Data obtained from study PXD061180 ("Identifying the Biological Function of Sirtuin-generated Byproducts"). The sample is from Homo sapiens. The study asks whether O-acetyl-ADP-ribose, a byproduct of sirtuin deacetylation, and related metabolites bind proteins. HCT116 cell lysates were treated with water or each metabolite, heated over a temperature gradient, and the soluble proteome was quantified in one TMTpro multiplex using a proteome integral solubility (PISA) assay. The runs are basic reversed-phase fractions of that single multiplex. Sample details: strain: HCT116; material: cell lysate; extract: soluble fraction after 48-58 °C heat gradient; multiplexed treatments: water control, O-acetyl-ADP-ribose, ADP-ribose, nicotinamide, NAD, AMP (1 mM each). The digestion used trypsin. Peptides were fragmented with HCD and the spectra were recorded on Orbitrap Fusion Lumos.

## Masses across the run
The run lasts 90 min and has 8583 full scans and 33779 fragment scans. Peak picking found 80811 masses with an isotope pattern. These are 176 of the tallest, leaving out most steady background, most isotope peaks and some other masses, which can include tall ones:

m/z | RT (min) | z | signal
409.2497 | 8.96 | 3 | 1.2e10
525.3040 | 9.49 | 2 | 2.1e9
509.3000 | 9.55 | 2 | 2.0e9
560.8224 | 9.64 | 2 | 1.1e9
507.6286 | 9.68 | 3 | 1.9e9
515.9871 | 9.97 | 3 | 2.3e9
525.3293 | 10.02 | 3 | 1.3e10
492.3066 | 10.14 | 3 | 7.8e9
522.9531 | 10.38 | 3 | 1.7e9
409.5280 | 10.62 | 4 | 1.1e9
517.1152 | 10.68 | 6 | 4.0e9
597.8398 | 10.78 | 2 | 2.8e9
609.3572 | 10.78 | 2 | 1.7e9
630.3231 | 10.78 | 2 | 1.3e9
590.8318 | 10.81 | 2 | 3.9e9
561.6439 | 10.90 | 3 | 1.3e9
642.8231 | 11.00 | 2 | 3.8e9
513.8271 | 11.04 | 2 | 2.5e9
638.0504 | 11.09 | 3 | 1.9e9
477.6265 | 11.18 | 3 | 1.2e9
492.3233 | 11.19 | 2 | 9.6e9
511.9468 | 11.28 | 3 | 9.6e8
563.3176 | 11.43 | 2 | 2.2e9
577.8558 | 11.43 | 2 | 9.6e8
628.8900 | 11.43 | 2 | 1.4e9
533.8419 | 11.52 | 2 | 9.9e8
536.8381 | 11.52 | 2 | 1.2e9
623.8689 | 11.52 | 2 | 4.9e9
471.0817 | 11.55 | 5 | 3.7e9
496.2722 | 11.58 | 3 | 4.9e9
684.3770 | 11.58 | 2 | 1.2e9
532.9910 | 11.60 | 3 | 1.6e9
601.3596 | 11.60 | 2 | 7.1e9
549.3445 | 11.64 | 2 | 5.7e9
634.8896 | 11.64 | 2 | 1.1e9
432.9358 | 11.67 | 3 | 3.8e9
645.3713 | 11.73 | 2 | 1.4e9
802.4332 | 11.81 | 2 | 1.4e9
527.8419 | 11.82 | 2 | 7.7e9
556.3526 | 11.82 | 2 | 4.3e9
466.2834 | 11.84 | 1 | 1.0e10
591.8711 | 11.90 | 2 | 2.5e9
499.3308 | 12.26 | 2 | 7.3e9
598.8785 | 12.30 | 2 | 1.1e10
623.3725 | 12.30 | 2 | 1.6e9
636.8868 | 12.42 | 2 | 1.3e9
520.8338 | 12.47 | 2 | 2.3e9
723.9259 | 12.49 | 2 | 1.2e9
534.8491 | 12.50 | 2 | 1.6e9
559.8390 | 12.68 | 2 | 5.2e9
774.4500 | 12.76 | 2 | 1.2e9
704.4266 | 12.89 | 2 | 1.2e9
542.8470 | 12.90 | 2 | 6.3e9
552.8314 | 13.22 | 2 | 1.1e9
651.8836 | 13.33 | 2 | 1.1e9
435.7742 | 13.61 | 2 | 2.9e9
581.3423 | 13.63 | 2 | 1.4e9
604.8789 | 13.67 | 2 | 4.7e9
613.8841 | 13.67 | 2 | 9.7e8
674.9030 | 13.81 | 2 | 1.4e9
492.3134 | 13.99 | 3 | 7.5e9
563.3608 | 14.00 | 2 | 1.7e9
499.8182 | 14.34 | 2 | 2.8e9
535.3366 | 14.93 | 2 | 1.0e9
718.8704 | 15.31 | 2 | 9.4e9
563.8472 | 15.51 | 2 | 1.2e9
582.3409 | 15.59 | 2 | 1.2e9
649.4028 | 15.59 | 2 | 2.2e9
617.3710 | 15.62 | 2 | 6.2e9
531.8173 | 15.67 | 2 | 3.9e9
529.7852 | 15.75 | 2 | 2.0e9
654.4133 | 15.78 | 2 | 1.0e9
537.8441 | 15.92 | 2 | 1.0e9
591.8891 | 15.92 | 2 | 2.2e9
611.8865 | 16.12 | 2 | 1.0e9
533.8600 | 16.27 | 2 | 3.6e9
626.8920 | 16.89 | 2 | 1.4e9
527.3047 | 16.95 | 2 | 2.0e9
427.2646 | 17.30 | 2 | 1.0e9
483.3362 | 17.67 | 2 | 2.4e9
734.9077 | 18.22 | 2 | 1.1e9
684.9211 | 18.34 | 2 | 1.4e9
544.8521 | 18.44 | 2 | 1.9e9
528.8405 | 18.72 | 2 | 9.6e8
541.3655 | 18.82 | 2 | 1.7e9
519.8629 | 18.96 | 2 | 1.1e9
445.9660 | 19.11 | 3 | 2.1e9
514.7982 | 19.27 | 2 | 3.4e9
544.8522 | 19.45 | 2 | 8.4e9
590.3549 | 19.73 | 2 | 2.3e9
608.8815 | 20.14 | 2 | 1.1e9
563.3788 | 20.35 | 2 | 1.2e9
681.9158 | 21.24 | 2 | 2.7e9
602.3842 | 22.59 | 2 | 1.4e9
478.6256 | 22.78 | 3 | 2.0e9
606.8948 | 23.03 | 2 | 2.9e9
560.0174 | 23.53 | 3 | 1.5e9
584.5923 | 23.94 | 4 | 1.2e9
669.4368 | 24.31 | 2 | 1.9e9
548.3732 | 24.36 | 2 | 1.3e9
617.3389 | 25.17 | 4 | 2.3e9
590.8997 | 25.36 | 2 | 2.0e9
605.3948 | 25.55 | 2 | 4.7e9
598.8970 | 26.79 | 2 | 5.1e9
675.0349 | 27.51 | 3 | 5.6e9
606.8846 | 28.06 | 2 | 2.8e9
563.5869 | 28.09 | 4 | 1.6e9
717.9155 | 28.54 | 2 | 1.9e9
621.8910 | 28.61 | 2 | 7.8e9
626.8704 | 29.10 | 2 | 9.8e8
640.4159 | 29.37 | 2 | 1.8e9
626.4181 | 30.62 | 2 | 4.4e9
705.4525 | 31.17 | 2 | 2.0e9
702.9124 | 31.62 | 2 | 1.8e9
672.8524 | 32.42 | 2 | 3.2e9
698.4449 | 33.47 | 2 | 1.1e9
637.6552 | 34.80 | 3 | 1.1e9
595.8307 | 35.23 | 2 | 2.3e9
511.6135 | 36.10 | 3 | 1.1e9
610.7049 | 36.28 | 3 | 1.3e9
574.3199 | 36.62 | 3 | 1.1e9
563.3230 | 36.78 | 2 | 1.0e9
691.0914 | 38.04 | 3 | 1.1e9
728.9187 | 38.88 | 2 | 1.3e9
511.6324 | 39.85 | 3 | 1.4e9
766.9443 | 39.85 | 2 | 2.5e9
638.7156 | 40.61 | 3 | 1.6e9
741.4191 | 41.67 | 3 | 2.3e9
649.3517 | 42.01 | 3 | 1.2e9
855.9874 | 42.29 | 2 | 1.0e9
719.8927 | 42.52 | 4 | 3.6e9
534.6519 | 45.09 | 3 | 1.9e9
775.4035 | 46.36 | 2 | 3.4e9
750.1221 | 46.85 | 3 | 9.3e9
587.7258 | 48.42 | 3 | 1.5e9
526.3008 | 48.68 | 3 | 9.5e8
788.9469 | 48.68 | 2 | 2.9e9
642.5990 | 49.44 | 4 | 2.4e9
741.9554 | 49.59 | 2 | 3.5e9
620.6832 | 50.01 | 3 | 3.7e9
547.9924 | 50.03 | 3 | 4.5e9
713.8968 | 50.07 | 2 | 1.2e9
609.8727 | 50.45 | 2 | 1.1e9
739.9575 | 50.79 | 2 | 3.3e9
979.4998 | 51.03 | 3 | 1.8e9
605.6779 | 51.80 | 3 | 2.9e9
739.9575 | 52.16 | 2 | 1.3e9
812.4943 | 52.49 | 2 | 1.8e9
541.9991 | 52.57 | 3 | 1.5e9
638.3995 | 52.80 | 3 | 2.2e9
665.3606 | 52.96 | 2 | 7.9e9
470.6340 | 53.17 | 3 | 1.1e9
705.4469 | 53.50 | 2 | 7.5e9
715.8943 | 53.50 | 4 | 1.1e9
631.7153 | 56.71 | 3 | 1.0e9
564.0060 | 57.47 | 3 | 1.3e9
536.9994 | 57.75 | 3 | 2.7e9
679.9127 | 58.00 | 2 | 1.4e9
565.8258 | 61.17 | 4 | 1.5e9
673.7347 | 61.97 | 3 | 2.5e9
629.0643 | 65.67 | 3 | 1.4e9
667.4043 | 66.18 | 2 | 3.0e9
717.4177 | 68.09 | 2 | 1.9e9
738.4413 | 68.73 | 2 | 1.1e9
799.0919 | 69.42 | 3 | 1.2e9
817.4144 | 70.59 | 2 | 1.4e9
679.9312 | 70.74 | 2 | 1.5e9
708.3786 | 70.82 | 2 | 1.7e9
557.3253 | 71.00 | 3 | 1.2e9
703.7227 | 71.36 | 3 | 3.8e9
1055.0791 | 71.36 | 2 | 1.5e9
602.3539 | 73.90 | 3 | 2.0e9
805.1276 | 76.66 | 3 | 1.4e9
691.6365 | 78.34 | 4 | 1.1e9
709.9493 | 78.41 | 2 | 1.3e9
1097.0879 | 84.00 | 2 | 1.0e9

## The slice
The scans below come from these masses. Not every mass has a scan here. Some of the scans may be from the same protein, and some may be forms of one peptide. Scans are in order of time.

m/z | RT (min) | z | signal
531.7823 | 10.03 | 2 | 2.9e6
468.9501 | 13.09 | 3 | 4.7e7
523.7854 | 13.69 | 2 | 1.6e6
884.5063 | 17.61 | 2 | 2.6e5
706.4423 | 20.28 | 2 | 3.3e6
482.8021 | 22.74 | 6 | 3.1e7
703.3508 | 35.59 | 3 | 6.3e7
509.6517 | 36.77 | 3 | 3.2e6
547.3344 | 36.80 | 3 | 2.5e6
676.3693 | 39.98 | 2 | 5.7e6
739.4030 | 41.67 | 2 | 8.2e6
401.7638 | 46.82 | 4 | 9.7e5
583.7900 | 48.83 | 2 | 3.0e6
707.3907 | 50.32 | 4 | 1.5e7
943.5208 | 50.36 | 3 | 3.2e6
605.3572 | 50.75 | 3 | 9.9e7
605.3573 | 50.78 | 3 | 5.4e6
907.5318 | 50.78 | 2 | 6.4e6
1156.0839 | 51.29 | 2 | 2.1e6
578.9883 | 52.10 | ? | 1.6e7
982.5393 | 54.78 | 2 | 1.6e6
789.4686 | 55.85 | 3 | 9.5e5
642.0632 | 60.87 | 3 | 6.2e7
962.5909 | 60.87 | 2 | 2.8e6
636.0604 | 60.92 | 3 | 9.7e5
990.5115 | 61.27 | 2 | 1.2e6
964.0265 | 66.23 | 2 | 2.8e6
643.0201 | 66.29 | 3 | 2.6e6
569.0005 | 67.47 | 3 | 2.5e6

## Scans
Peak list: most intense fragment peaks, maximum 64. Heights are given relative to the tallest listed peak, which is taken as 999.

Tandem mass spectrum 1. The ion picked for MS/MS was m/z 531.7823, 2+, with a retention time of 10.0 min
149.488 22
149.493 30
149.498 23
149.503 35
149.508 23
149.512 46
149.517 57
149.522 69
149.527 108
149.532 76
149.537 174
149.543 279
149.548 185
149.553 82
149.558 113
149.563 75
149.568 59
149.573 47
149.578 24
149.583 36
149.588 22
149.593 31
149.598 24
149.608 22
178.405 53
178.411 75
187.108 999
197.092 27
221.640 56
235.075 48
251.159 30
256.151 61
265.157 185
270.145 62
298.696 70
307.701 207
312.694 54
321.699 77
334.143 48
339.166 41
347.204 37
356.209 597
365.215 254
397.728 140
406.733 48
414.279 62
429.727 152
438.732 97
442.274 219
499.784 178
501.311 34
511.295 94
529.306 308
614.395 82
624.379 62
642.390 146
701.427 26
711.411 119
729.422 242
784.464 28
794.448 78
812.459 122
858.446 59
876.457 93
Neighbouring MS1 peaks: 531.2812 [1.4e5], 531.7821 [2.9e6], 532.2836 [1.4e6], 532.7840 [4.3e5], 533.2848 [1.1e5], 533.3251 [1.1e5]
Top hit: (+304.21)-HSISM(+15.99)PA, 98%
Interpreted peaks: {"187.108": "y2", "334.143": "y3", "442.274": "b1", "529.306": "b2", "642.390": "b3", "729.422": "b4", "365.215": "b4(2+)", "876.457": "b5", "438.732": "b5(2+)", "270.145": "y3-64", "511.295": "b2-18", "624.379": "b3-18", "711.411": "b4-18", "356.209": "b4-18(2+)", "812.459": "b5-64", "858.446": "b5-18", "429.727": "b5-18(2+)", "414.279": "a1", "501.311": "a2", "614.395": "a3", "701.427": "a4", "499.784": "precursor-64(2+)", "235.075": "internal SM(+15.99)"}

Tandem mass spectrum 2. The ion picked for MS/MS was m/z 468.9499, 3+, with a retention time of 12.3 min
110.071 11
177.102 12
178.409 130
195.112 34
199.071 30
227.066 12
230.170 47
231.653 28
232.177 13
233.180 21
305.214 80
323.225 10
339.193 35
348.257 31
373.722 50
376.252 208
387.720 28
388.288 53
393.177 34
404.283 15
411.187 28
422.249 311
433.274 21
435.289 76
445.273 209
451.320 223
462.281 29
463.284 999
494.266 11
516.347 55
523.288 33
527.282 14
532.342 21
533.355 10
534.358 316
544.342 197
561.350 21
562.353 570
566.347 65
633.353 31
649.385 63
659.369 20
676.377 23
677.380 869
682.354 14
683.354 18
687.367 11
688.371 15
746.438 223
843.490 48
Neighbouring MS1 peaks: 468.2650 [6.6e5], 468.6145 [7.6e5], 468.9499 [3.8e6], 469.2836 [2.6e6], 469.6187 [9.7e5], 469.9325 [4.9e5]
Top hit: (+304.21)-ASVPPT(-18.01)DK(+304.21), 90%
Interpreted peaks: {"451.320": "y1", "566.347": "y2", "649.385": "y3", "746.438": "y4", "373.722": "y4(2+)", "843.490": "y5", "422.249": "y5(2+)", "376.252": "b1", "463.284": "b2", "562.353": "b3", "445.273": "b2-18", "544.342": "b3-18", "348.257": "a1", "435.289": "a2", "534.358": "a3", "195.112": "internal PP", "199.071": "internal T(-18.01)D", "393.177": "internal PPT(-18.01)D", "305.214": "whole tag"}

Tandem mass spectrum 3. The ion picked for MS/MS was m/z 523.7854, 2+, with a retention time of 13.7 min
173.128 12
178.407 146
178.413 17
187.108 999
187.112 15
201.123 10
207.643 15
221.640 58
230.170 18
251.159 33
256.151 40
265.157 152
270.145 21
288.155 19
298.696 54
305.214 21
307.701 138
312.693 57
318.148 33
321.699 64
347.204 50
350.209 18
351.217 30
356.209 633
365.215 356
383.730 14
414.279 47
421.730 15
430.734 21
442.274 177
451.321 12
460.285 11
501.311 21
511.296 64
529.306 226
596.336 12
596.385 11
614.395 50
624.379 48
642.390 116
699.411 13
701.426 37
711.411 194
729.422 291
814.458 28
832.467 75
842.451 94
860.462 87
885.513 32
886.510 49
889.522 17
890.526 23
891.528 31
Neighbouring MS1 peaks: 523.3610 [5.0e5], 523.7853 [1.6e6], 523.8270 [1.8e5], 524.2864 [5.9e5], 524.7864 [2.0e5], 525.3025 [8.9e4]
Relative to scan 1, the neutral mass is about 15.99 Da lighter. Shared peaks include that scan's b1, b2, b3, b4, b4(2+) and y2. Shifted by that mass, divided by the ion's charge: scan 1's b5 to 860.462, b5(2+) to 430.734, y3 to 318.148.
Top hit: (+304.21)-HSISMPA, 95%
Interpreted peaks: {"187.108": "y2", "318.148": "y3", "442.274": "b1", "529.306": "b2", "642.390": "b3", "729.422": "b4", "365.215": "b4(2+)", "860.462": "b5", "430.734": "b5(2+)", "511.296": "b2-18", "624.379": "b3-18", "711.411": "b4-18", "356.209": "b4-18(2+)", "842.451": "b5-18", "421.730": "b5-18(2+)", "414.279": "a1", "501.311": "a2", "614.395": "a3", "701.426": "a4", "832.467": "a5", "173.128": "internal SI-28", "201.123": "internal SI", "270.145": "internal SIS-18", "288.155": "internal SIS", "305.214": "whole tag"}

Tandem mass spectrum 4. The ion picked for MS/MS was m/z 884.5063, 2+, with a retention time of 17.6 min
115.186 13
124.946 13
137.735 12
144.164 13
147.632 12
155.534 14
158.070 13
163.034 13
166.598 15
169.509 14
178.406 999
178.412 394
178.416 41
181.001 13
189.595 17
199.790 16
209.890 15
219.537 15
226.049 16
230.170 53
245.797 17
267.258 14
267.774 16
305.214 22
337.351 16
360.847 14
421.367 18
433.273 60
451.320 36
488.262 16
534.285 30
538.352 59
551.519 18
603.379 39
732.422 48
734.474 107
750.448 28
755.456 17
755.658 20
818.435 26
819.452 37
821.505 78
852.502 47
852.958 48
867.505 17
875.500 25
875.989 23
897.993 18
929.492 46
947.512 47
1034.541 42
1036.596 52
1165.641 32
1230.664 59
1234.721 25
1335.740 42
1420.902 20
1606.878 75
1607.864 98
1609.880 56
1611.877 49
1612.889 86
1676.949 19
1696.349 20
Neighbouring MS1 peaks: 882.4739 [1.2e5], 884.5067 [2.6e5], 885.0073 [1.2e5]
Top hit: (+304.21)-QGLESQSPVSK(+304.21), 99%
Interpreted peaks: {"451.320": "y1", "538.352": "y2", "734.474": "y4", "821.505": "y5", "1036.596": "y7", "1165.641": "y8", "1335.740": "y10", "433.273": "b1", "603.379": "b3", "732.422": "b4", "819.452": "b5", "947.512": "b6", "1034.541": "b7", "1230.664": "b9", "875.500": "precursor-18(2+)", "875.989": "precursor-17(2+)", "305.214": "whole tag"}

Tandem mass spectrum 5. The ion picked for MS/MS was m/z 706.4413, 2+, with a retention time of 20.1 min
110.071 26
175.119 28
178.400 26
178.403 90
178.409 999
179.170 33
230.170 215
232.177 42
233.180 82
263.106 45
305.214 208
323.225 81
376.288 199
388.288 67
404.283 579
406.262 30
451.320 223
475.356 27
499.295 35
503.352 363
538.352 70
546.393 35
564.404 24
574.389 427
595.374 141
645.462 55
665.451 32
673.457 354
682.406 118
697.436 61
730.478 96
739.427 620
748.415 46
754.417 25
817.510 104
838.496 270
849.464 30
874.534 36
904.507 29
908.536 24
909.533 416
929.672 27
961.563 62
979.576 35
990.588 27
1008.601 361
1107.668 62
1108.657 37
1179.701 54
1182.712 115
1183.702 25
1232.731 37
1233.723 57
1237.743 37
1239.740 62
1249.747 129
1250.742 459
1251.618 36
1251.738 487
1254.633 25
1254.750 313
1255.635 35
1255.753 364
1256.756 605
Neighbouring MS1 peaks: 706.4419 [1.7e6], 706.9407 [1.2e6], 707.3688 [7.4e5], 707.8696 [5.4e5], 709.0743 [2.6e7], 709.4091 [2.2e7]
Top hit: (+304.21)-VVAVGSGSK(+304.21), 99%
Interpreted peaks: {"451.320": "y1", "538.352": "y2", "595.374": "y3", "682.406": "y4", "739.427": "y5", "838.496": "y6", "909.533": "y7", "1008.601": "y8", "404.283": "b1", "503.352": "b2", "574.389": "b3", "673.457": "b4", "730.478": "b5", "817.510": "b6", "874.534": "b7", "961.563": "b8", "990.588": "y8-18", "376.288": "a1", "475.356": "a2", "546.393": "a3", "645.462": "a4", "697.436": "precursor-18(2+)", "305.214": "whole tag"}

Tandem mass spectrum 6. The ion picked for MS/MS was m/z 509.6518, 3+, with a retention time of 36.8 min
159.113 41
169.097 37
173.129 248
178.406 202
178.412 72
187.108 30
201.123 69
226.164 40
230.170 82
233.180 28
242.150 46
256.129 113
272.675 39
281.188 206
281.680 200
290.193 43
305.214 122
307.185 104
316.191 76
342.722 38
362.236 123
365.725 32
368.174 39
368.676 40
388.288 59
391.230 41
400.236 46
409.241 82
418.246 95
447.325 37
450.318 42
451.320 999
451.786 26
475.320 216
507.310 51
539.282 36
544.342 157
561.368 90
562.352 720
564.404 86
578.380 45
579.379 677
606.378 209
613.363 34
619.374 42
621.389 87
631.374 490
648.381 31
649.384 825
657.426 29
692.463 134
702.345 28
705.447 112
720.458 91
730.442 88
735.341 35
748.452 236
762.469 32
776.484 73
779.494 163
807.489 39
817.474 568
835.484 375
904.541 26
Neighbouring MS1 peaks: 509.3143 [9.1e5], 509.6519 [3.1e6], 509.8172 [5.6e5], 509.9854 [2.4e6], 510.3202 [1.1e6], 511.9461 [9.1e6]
Top hit: (+304.21)-ISTVELQK(+304.21) as its M+1 isotope, 55%
Interpreted peaks: {"451.320": "y1", "226.164": "y1(2+)", "579.379": "y2", "290.193": "y2(2+)", "692.463": "y3", "606.378": "b3", "705.447": "b4", "561.368": "y2-18", "562.352": "y2-17", "281.680": "y2-17(2+)", "451.786": "y5-18(2+)", "578.380": "a3", "305.214": "whole tag"}

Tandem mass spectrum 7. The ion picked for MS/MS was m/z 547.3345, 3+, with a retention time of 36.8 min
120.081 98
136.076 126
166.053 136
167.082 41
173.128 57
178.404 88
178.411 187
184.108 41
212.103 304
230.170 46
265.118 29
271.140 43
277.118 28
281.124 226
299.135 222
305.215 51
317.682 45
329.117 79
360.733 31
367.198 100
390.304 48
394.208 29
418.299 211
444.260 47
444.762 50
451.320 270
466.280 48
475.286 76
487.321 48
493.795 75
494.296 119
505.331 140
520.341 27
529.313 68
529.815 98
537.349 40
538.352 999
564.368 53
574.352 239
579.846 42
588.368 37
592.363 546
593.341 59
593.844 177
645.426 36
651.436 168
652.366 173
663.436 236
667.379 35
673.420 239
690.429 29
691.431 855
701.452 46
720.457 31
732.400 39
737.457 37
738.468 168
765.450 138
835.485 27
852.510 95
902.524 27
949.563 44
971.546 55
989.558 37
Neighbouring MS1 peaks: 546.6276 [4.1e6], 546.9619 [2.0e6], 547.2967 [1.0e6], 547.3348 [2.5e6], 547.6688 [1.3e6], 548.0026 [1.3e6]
Top hit: (+304.21)-ISSVPNSLSK(+304.21), 99%
Interpreted peaks: {"451.320": "y1", "538.352": "y2", "651.436": "y3", "738.468": "y4", "852.510": "y5", "949.563": "y6", "475.286": "y6(2+)", "418.299": "b1", "505.331": "b2", "592.363": "b3", "691.431": "b4", "902.524": "b6", "989.558": "b7", "520.341": "y2-18", "720.457": "y4-18", "360.733": "y4-18(2+)", "835.485": "y5-17", "466.280": "y6-18(2+)", "487.321": "b2-18", "574.352": "b3-18", "673.420": "b4-18", "971.546": "b7-18", "390.304": "a1", "564.368": "a3", "663.436": "a4", "184.108": "internal PN-28", "212.103": "internal PN", "281.124": "internal PNS-18", "299.135": "internal PNS", "305.215": "whole tag"}

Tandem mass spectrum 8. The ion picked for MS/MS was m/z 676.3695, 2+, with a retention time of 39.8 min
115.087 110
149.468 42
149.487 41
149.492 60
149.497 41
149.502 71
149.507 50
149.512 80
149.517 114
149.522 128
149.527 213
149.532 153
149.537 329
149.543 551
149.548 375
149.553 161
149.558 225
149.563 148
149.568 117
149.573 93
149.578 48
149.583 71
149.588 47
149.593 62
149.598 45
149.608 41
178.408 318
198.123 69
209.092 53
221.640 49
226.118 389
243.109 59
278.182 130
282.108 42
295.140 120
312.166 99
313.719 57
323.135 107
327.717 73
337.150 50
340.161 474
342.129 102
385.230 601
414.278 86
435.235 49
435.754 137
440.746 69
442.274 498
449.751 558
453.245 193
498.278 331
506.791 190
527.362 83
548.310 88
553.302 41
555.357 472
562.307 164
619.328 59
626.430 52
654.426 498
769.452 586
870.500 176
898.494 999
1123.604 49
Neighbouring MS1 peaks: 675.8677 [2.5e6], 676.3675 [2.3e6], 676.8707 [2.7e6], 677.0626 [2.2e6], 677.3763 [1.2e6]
Top hit: not identified

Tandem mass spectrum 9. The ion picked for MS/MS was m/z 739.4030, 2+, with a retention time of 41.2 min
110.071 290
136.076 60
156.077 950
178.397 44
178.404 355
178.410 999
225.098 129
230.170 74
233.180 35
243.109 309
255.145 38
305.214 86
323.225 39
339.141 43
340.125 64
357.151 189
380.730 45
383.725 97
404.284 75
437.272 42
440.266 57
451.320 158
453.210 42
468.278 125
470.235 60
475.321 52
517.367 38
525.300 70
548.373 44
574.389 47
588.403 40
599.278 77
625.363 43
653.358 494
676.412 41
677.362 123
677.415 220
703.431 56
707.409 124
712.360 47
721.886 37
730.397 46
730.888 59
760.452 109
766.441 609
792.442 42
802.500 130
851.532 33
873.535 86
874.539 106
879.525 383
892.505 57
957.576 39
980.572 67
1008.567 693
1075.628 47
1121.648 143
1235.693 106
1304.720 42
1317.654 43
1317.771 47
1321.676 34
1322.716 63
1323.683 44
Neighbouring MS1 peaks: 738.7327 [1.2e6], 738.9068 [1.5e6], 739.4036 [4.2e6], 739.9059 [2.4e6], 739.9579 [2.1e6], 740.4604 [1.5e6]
Top hit: (+304.21)-YGQLIEINSH, 99%
Interpreted peaks: {"156.077": "y1", "243.109": "y2", "357.151": "y3", "470.235": "y4", "599.278": "y5", "712.360": "y6", "468.278": "b1", "525.300": "b2", "653.358": "b3", "766.441": "b4", "879.525": "b5", "1008.567": "b6", "1121.648": "b7", "1235.693": "b8", "1322.716": "b9", "225.098": "y2-18", "339.141": "y3-18", "340.125": "y3-17", "453.210": "y4-17", "1304.720": "b9-18", "625.363": "a3", "851.532": "a5", "980.572": "a6", "730.397": "precursor-18(2+)", "730.888": "precursor-17(2+)", "110.071": "H immonium", "136.076": "Y immonium", "305.214": "whole tag"}

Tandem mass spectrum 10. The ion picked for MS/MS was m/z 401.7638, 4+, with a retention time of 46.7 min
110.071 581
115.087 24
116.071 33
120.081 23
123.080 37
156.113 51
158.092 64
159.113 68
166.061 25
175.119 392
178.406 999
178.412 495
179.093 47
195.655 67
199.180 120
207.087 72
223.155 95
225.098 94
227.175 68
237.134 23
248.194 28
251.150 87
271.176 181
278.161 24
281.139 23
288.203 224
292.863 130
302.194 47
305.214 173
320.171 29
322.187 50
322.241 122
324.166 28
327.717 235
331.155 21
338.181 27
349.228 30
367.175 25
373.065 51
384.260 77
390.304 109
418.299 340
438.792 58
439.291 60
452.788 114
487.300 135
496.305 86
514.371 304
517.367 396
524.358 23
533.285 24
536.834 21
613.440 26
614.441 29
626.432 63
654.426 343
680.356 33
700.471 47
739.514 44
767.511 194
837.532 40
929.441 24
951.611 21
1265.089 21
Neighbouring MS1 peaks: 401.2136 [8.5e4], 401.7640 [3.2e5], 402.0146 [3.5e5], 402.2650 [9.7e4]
Top hit: (+304.21)-IVHIHSVIILR, 99%
Interpreted peaks: {"175.119": "y1", "288.203": "y2", "514.371": "y4", "613.440": "y5", "700.471": "y6", "837.532": "y7", "418.299": "b1", "517.367": "b2", "654.426": "b3", "327.717": "b3(2+)", "767.511": "b4", "384.260": "b4(2+)", "452.788": "b5(2+)", "302.194": "b5(3+)", "496.305": "b6(2+)", "158.092": "y1-17", "271.176": "y2-17", "487.300": "b6-18(2+)", "536.834": "b7-18(2+)", "390.304": "a1", "626.432": "a3", "739.514": "a4", "199.180": "internal II-28", "207.087": "internal HS-18", "223.155": "internal HI-28", "225.098": "internal HS", "227.175": "internal II", "237.134": "internal VH", "251.150": "internal HI", "320.171": "internal IHS-18", "324.166": "internal HSV", "338.181": "internal IHS", "110.071": "H immonium", "305.214": "whole tag"}

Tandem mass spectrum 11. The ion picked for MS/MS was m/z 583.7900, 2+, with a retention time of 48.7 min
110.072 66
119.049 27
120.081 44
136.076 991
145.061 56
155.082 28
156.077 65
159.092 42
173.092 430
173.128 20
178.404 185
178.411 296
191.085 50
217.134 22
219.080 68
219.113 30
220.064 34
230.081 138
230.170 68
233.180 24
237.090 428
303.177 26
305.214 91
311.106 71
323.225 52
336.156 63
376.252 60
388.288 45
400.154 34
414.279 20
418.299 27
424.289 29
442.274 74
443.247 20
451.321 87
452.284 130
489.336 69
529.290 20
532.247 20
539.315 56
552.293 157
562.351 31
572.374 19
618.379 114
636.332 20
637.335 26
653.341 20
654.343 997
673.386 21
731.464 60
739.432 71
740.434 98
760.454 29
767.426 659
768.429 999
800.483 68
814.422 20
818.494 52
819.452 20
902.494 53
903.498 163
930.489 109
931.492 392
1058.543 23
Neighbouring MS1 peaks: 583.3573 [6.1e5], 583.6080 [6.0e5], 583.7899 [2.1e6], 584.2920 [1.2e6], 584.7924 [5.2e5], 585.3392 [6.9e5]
Top hit: (+304.21)-FSDLYM(+15.99)A, 95%
Interpreted peaks: {"237.090": "y2", "400.154": "y3", "452.284": "b1", "539.315": "b2", "654.343": "b3", "767.426": "b4", "930.489": "b5", "173.092": "y2-64", "219.080": "y2-18", "336.156": "y3-64", "636.332": "b3-18", "424.289": "a1", "739.432": "a4", "902.494": "a5", "311.106": "internal YM(+15.99)", "120.081": "F immonium", "136.076": "Y immonium", "305.214": "whole tag"}

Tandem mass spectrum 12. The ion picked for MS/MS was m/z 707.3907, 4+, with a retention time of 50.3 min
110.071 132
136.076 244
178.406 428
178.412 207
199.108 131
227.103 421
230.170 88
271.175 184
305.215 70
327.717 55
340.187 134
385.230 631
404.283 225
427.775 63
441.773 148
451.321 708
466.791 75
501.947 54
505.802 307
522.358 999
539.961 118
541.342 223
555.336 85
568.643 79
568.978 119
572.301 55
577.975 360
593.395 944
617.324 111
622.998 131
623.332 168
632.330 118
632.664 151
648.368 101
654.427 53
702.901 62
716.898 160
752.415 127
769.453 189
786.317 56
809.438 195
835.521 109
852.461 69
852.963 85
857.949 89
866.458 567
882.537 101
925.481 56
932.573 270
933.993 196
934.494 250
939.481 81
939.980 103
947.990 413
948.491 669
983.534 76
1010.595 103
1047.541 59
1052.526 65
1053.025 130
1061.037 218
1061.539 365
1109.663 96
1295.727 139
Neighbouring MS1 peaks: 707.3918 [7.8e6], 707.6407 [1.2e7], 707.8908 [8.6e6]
Top hit: (+304.21)-VHLDIQVGEHANNYPEIAAK(+304.21), 99%
Interpreted peaks: {"451.321": "y1", "522.358": "y2", "593.395": "y3", "835.521": "y5", "932.573": "y6", "466.791": "y6(2+)", "404.283": "b1", "541.342": "b2", "271.175": "b2(2+)", "654.427": "b3", "327.717": "b3(2+)", "769.453": "b4", "385.230": "b4(2+)", "882.537": "b5", "441.773": "b5(2+)", "1010.595": "b6", "505.802": "b6(2+)", "1109.663": "b7", "555.336": "b7(2+)", "1295.727": "b9", "648.368": "b9(2+)", "716.898": "b10(2+)", "752.415": "b11(2+)", "501.947": "b11(3+)", "809.438": "b12(2+)", "539.961": "b12(3+)", "866.458": "b13(2+)", "577.975": "b13(3+)", "947.990": "b14(2+)", "632.330": "b14(3+)", "1061.037": "b16(2+)", "857.949": "b13-17(2+)", "939.481": "b14-17(2+)", "1052.526": "b16-17(2+)", "199.108": "internal PE-28", "227.103": "internal PE", "340.187": "internal PEI", "110.071": "H immonium", "136.076": "Y immonium", "305.215": "whole tag", "632.664": "b14(3+)+i", "939.980": "b14-17(2+)+i", "948.491": "b14(2+)+i", "1053.025": "b16-17(2+)+i", "1061.539": "b16(2+)+i"}

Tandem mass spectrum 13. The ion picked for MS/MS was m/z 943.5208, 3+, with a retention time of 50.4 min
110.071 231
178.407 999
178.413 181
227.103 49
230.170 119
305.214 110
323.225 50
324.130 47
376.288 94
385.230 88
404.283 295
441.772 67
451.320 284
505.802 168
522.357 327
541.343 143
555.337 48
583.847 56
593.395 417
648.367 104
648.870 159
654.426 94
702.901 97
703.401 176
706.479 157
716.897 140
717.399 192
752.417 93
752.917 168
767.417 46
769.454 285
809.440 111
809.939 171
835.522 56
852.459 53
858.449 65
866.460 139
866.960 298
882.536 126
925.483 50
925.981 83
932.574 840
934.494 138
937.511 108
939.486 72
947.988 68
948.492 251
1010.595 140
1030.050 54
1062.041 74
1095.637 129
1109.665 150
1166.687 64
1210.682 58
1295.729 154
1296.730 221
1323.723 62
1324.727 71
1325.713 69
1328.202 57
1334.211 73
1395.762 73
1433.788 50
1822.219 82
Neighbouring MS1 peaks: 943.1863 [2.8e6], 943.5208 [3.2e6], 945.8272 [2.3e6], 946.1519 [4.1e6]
Top hit: (+304.21)-VHLDIQVGEHANNYPEIAAK(+304.21) as its M+2 isotope, 98%
Interpreted peaks: {"451.320": "y1", "522.357": "y2", "593.395": "y3", "706.479": "y4", "835.522": "y5", "932.574": "y6", "1095.637": "y7", "1323.723": "y9", "404.283": "b1", "541.343": "b2", "654.426": "b3", "769.454": "b4", "385.230": "b4(2+)", "882.536": "b5", "441.772": "b5(2+)", "1010.595": "b6", "505.802": "b6(2+)", "1109.665": "b7", "555.337": "b7(2+)", "1166.687": "b8", "583.847": "b8(2+)", "1295.729": "b9", "648.367": "b9(2+)", "716.897": "b10(2+)", "752.417": "b11(2+)", "809.440": "b12(2+)", "866.460": "b13(2+)", "947.988": "b14(2+)", "939.486": "b14-17(2+)", "376.288": "a1", "227.103": "internal PE", "324.130": "internal GEH", "110.071": "H immonium", "305.214": "whole tag", "648.870": "b9(2+)+i", "717.399": "b10(2+)+i", "752.917": "b11(2+)+i", "809.939": "b12(2+)+i", "866.960": "b13(2+)+i", "948.492": "b14(2+)+i", "1296.730": "b9+i", "1324.727": "y9+i"}

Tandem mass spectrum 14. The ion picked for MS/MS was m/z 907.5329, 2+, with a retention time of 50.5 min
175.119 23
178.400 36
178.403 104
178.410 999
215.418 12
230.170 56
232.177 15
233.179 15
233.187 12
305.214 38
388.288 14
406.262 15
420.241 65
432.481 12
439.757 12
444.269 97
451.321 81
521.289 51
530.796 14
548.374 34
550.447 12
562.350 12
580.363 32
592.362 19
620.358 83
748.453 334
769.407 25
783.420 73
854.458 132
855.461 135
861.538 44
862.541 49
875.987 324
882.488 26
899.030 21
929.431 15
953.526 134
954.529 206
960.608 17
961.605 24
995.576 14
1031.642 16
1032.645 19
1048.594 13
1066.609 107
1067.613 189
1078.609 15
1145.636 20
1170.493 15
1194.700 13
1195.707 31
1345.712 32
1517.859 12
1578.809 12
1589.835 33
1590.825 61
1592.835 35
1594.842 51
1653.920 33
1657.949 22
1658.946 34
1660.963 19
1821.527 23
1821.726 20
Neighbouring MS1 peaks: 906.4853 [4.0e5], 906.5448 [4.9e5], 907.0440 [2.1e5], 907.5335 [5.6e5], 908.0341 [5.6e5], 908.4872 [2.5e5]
Top hit: (+304.21)-DTVYAVIPAEK(+304.21), 99%
Interpreted peaks: {"451.321": "y1", "580.363": "y2", "748.453": "y4", "861.538": "y5", "960.608": "y6", "1031.642": "y7", "1194.700": "y8", "420.241": "b1", "521.289": "b2", "620.358": "b3", "783.420": "b4", "854.458": "b5", "953.526": "b6", "1066.609": "b7", "562.350": "y2-18", "1048.594": "b7-18", "592.362": "a3", "305.214": "whole tag", "855.461": "b5+i", "1032.645": "y7+i"}

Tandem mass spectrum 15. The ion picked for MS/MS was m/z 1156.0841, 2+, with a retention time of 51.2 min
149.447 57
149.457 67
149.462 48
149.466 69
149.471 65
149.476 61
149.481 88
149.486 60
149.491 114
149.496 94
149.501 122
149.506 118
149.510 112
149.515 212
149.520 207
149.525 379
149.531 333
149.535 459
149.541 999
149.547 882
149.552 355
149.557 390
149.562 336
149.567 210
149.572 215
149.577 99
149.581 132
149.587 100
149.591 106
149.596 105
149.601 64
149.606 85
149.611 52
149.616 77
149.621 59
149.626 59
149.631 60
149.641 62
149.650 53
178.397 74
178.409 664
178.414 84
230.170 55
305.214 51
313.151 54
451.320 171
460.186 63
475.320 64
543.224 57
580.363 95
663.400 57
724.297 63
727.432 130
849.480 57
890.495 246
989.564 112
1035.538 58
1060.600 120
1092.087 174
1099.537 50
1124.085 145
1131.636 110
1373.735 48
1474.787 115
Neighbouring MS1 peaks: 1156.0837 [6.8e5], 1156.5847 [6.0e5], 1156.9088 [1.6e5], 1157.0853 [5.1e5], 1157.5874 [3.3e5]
Top hit: (+304.21)-GLM(+15.99)YQWIEQDM(+15.99)EK(+304.21), 90%
Interpreted peaks: {"451.320": "y1", "580.363": "y2", "475.320": "b2", "1099.537": "b6", "663.400": "y3-64", "849.480": "b5-64", "1124.085": "precursor-64(2+)", "305.214": "whole tag"}

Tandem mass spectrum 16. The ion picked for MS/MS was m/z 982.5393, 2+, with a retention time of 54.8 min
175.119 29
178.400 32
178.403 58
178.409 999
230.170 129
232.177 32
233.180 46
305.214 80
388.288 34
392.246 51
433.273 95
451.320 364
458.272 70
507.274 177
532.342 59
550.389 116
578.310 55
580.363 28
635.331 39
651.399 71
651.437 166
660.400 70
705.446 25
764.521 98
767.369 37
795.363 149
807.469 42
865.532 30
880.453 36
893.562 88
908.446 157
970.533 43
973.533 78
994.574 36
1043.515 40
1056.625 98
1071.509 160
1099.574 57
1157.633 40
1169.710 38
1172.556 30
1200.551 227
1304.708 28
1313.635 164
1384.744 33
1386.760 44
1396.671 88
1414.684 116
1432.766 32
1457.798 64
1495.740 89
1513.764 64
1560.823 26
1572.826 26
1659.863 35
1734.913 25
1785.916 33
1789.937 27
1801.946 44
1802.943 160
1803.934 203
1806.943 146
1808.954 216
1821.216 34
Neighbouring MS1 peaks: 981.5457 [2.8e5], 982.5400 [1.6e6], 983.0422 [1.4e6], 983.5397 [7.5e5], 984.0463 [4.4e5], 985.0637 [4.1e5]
Top hit: (+304.21)-SDAGC(+57.02)LYELTVK(+304.21), 99%
Interpreted peaks: {"451.320": "y1", "550.389": "y2", "651.437": "y3", "764.521": "y4", "893.562": "y5", "1056.625": "y6", "1169.710": "y7", "1386.760": "y9", "1457.798": "y10", "1572.826": "y11", "392.246": "b1", "507.274": "b2", "578.310": "b3", "635.331": "b4", "795.363": "b5", "908.446": "b6", "1071.509": "b7", "1200.551": "b8", "1313.635": "b9", "1414.684": "b10", "1513.764": "b11", "1396.671": "b10-18", "1495.740": "b11-18", "767.369": "a5", "880.453": "a6", "1043.515": "a7", "1172.556": "a8", "973.533": "precursor-18(2+)", "305.214": "whole tag"}

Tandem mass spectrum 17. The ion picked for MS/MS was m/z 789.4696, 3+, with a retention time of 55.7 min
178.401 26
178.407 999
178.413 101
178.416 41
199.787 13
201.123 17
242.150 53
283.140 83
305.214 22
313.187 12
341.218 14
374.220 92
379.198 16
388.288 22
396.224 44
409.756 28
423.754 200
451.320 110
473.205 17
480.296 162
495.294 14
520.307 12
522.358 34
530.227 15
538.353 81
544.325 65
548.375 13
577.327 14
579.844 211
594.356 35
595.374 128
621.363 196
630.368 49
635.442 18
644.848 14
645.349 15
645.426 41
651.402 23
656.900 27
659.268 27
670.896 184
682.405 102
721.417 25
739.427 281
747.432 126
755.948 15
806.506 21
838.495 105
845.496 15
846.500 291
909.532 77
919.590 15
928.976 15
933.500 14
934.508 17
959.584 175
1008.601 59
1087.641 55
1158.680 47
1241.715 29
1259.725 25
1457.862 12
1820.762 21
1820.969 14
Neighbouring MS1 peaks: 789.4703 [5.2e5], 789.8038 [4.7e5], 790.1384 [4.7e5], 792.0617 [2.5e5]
Against scan 5, the neutral mass is about 954.52 Da heavier. Recurring here: that scan's y1, y2, y3, y4, y5, y6, y7 and y8. Moved by the same mass: scan 5's b2 to 1457.862 (b11 here).
Top hit: (+304.21)-SQGK(+42.01)VLQATVVAVGSGSK(+304.21), 90%
Interpreted peaks: {"451.320": "y1", "538.353": "y2", "595.374": "y3", "682.405": "y4", "739.427": "y5", "838.495": "y6", "909.532": "y7", "1008.601": "y8", "520.307": "b2", "577.327": "b3", "747.432": "b4", "374.220": "b4(2+)", "846.500": "b5", "423.754": "b5(2+)", "959.584": "b6", "480.296": "b6(2+)", "1087.641": "b7", "544.325": "b7(2+)", "1158.680": "b8", "579.844": "b8(2+)", "1259.725": "b9", "630.368": "b9(2+)", "1457.862": "b11", "721.417": "y5-18", "1241.715": "b9-18", "621.363": "b9-18(2+)", "670.896": "b10-18(2+)", "755.948": "b12-18(2+)", "201.123": "internal TV", "242.150": "internal LQ", "313.187": "internal LQA", "341.218": "internal VLQ", "305.214": "whole tag"}

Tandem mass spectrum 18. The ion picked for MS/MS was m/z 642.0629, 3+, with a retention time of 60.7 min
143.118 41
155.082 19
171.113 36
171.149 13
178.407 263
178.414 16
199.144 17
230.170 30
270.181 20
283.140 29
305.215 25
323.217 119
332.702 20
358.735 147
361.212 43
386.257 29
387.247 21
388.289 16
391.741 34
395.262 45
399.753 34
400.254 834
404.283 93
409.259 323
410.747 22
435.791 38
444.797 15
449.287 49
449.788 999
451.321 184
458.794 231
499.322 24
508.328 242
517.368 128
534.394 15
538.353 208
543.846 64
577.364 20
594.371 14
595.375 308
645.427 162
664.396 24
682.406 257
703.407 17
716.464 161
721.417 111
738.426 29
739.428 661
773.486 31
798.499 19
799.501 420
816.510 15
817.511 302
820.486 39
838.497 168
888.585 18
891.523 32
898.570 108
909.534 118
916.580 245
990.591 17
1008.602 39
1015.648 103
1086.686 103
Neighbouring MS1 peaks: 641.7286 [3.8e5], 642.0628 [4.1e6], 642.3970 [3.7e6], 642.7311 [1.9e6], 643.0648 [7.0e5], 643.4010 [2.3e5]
Relative to scan 5, the neutral mass is about 512.30 Da heavier. Recurring here: that scan's y1, y2, y3, y4, y5, y6, y7 and y8. Shifted by that mass: that scan's b2 to 1015.648 (b7 here), b3 to 1086.686 (b8 here).
Top hit: (+304.21)-VLQATVVAVGSGSK(+304.21), 99%
Interpreted peaks: {"451.321": "y1", "538.353": "y2", "595.375": "y3", "682.406": "y4", "739.428": "y5", "838.497": "y6", "909.534": "y7", "1008.602": "y8", "404.283": "b1", "517.368": "b2", "645.427": "b3", "716.464": "b4", "817.511": "b5", "916.580": "b6", "1015.648": "b7", "1086.686": "b8", "577.364": "y3-18", "664.396": "y4-18", "332.702": "y4-18(2+)", "721.417": "y5-18", "361.212": "y5-18(2+)", "820.486": "y6-18", "410.747": "y6-18(2+)", "891.523": "y7-18", "990.591": "y8-18", "799.501": "b5-18", "898.570": "b6-18", "888.585": "a6", "143.118": "internal VA-28", "171.113": "internal VA", "171.149": "internal VV-28", "199.144": "internal VV", "270.181": "internal VVA", "305.215": "whole tag"}

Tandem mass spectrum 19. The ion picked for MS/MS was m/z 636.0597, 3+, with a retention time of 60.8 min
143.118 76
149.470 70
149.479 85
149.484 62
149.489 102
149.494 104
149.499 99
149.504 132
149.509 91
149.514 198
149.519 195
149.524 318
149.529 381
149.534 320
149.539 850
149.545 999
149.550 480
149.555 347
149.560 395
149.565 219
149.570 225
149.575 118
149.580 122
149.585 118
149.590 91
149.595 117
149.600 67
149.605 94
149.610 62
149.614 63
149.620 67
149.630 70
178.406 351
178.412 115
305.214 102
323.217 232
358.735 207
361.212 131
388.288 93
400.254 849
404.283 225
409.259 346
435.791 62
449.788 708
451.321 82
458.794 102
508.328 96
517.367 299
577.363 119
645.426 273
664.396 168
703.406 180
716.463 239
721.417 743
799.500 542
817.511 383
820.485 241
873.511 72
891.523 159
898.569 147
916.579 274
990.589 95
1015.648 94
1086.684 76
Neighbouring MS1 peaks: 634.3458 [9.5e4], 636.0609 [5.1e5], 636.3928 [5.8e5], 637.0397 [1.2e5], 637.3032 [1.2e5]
Against scan 18, the neutral mass is about 18.01 Da lighter. The peaks in common include scan 18's b2, b3, b4, b5, b6, b7, b8 and y1. Shifted by that mass: scan 18's y3 to 577.363, y4 to 664.396, y5 to 721.417, y6 to 820.485, y7 to 891.523.
Top hit: (+304.21)-VLQATVVAVGSGS(-18.01)K(+304.21), 70% / (+304.21)-VLQATVVAVGS(-18.01)GSK(+304.21), 20%
The site of the modification is ambiguous.
Interpreted peaks (top candidate): {"451.321": "y1", "577.363": "y3", "664.396": "y4", "721.417": "y5", "361.212": "y5(2+)", "820.485": "y6", "891.523": "y7", "990.589": "y8", "404.283": "b1", "517.367": "b2", "645.426": "b3", "716.463": "b4", "817.511": "b5", "916.579": "b6", "1015.648": "b7", "1086.684": "b8", "703.406": "y5-18", "873.511": "y7-18", "799.500": "b5-18", "898.569": "b6-18", "305.214": "whole tag"}

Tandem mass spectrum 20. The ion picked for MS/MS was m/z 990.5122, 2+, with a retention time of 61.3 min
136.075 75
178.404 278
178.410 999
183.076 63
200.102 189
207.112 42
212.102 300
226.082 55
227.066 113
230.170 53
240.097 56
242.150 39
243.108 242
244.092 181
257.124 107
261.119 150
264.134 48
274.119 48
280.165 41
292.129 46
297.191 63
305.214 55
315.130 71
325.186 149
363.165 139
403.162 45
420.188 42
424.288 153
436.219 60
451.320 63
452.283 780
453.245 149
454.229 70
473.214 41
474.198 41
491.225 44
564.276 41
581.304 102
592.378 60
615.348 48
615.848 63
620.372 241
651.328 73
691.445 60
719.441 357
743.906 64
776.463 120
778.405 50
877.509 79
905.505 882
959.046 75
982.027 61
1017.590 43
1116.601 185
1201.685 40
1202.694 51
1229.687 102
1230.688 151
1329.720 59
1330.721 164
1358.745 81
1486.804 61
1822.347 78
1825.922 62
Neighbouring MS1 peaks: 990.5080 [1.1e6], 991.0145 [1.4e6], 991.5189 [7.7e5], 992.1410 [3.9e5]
Top hit: (+304.21)-FPAVGEPNIQQYAQN, 99%
Interpreted peaks: {"261.119": "y2", "452.283": "b1", "620.372": "b3", "719.441": "b4", "776.463": "b5", "905.505": "b6", "1116.601": "b8", "1229.687": "b9", "243.108": "y2-18", "244.092": "y2-17", "315.130": "y3-17", "424.288": "a1", "592.378": "a3", "691.445": "a4", "877.509": "a6", "1201.685": "a9", "325.186": "internal PNI", "363.165": "internal QYA", "420.188": "internal QQY", "453.245": "internal PNIQ", "454.229": "internal EPNI", "491.225": "internal QQYA", "581.304": "internal PNIQQ", "136.075": "Y immonium", "305.214": "whole tag", "1202.694": "a9+i", "1230.688": "b9+i"}

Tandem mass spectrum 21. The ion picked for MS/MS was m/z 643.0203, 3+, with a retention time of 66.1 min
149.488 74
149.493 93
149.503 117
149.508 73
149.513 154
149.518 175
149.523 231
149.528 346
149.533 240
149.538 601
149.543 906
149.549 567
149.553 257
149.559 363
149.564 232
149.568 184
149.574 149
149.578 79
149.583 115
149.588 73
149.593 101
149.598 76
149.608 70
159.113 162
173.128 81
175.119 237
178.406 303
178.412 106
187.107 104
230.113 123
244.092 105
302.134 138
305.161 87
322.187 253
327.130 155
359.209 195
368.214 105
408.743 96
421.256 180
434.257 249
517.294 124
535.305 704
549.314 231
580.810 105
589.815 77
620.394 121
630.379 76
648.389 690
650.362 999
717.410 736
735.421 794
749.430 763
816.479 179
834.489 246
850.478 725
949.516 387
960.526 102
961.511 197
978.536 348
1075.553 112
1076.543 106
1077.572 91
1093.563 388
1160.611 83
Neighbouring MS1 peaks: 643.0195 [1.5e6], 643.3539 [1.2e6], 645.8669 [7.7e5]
Top hit: (+304.21)-ETISVDQTVTQVFR, 99%
Interpreted peaks: {"175.119": "y1", "322.187": "y2", "421.256": "y3", "549.314": "y4", "650.362": "y5", "749.430": "y6", "850.478": "y7", "978.536": "y8", "1093.563": "y9", "434.257": "b1", "535.305": "b2", "648.389": "b3", "735.421": "b4", "834.489": "b5", "949.516": "b6", "1077.572": "b7", "305.161": "y2-17", "960.526": "y8-18", "961.511": "y8-17", "1075.553": "y9-18", "1076.543": "y9-17", "517.294": "b2-18", "630.379": "b3-18", "717.410": "b4-18", "816.479": "b5-18", "1160.611": "b8-18", "620.394": "a3", "159.113": "internal SV-28", "187.107": "internal SV", "230.113": "internal QT", "244.092": "internal DQ", "302.134": "internal SVD"}

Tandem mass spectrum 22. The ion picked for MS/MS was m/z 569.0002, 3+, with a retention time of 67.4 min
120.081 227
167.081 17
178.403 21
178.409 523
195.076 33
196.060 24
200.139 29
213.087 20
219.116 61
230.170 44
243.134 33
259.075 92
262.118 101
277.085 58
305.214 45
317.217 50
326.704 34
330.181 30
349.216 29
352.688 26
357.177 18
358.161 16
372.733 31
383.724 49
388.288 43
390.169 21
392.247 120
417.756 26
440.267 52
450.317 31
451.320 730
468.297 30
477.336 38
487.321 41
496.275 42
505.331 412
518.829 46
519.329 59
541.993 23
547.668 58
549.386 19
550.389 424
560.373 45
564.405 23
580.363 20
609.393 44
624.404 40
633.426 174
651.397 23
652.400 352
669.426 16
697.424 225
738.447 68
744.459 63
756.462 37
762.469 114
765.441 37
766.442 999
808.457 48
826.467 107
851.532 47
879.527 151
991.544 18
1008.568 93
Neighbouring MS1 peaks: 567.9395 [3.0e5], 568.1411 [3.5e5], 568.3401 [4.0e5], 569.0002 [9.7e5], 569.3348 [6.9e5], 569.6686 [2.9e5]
Top hit: (+304.21)-SIFNIEM(+15.99)VK(+304.21), 99%
Interpreted peaks: {"451.320": "y1", "550.389": "y2", "697.424": "y3", "349.216": "y3(2+)", "826.467": "y4", "392.247": "b1", "505.331": "b2", "652.400": "b3", "766.442": "b4", "879.527": "b5", "1008.568": "b6", "633.426": "y3-64", "317.217": "y3-64(2+)", "762.469": "y4-64", "808.457": "y4-18", "487.321": "b2-18", "991.544": "b6-17", "477.336": "a2", "624.404": "a3", "738.447": "a4", "851.532": "a5", "547.668": "precursor-64(3+)", "243.134": "internal IE", "259.075": "internal EM(+15.99)-18", "262.118": "internal FN", "277.085": "internal EM(+15.99)", "357.177": "internal NIE", "390.169": "internal IEM(+15.99)", "120.081": "F immonium", "305.214": "whole tag"}

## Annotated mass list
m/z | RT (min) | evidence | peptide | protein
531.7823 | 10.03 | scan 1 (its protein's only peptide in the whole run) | (+304.21)-HSISM(+15.99)PA | TPD52L2 (or a close relative) (rests on one peptide)
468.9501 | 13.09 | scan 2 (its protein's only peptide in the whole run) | (+304.21)-ASVPPT(-18.01)DK(+304.21) | VBP1 (rests on one peptide)
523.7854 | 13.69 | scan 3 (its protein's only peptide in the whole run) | (+304.21)-HSISMPA | TPD52L2 (or a close relative) (rests on one peptide)
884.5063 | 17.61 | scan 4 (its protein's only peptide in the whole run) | (+304.21)-QGLESQSPVSK(+304.21) | TMEM161B (rests on one peptide)
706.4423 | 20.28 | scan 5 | (+304.21)-VVAVGSGSK(+304.21) | HSPE1
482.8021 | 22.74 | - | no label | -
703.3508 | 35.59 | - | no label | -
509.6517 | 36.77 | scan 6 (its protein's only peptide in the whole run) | (+304.21)-ISTVELQK(+304.21) as its M+1 isotope (uncertain) | TMEM161B, if the peptide is right (rests on one peptide)
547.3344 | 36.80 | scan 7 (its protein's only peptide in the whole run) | (+304.21)-ISSVPNSLSK(+304.21) | DENND4C (rests on one peptide)
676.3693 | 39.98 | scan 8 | no label | -
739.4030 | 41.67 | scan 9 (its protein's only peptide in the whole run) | (+304.21)-YGQLIEINSH | TRIP13 (rests on one peptide)
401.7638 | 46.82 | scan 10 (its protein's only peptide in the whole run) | (+304.21)-IVHIHSVIILR | BRCC3 (rests on one peptide)
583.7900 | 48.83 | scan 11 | (+304.21)-FSDLYM(+15.99)A | NT5DC2
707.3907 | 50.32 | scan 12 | (+304.21)-VHLDIQVGEHANNYPEIAAK(+304.21) | TMED4
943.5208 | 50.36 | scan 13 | (+304.21)-VHLDIQVGEHANNYPEIAAK(+304.21) as its M+2 isotope | TMED4
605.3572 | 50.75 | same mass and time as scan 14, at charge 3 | (+304.21)-DTVYAVIPAEK(+304.21) | ATPAF1
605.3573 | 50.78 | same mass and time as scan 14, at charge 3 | (+304.21)-DTVYAVIPAEK(+304.21) | ATPAF1
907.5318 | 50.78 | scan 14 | (+304.21)-DTVYAVIPAEK(+304.21) | ATPAF1
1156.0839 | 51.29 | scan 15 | (+304.21)-GLM(+15.99)YQWIEQDM(+15.99)EK(+304.21) | NT5DC2
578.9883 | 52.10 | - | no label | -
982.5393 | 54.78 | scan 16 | (+304.21)-SDAGC(+57.02)LYELTVK(+304.21) | FBXO2
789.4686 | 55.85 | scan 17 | (+304.21)-SQGK(+42.01)VLQATVVAVGSGSK(+304.21) | HSPE1
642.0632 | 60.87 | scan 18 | (+304.21)-VLQATVVAVGSGSK(+304.21) | HSPE1
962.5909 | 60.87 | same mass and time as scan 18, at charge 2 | (+304.21)-VLQATVVAVGSGSK(+304.21) | HSPE1
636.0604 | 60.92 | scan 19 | (+304.21)-VLQATVVAVGSGS(-18.01)K(+304.21) (site uncertain) | HSPE1
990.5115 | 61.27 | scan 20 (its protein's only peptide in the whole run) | (+304.21)-FPAVGEPNIQQYAQN | OGT (rests on one peptide)
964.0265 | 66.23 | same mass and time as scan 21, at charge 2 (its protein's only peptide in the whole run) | (+304.21)-ETISVDQTVTQVFR | DEPDC5 (rests on one peptide)
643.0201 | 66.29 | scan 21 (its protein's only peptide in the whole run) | (+304.21)-ETISVDQTVTQVFR | DEPDC5 (rests on one peptide)
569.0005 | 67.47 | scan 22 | (+304.21)-SIFNIEM(+15.99)VK(+304.21) | ATPAF1

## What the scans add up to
- Scans 5, 17, 18 and 19: 3 peptides of 10 kDa heat shock protein, mitochondrial (HSPE1, P61604). These scans cover residues 37-54 of its 102 residues.
- Scans 11 and 15: 2 peptides of 5'-nucleotidase domain-containing protein 2 (NT5DC2, Q9H857). These scans cover residues 230-242 and 465-471 of its 520 residues.
- Scans 14 and 22: 2 peptides of ATP synthase mitochondrial F1 complex assembly factor 1 (ATPAF1, Q5TC12). These scans cover residues 146-154 and 173-183 of its 328 residues.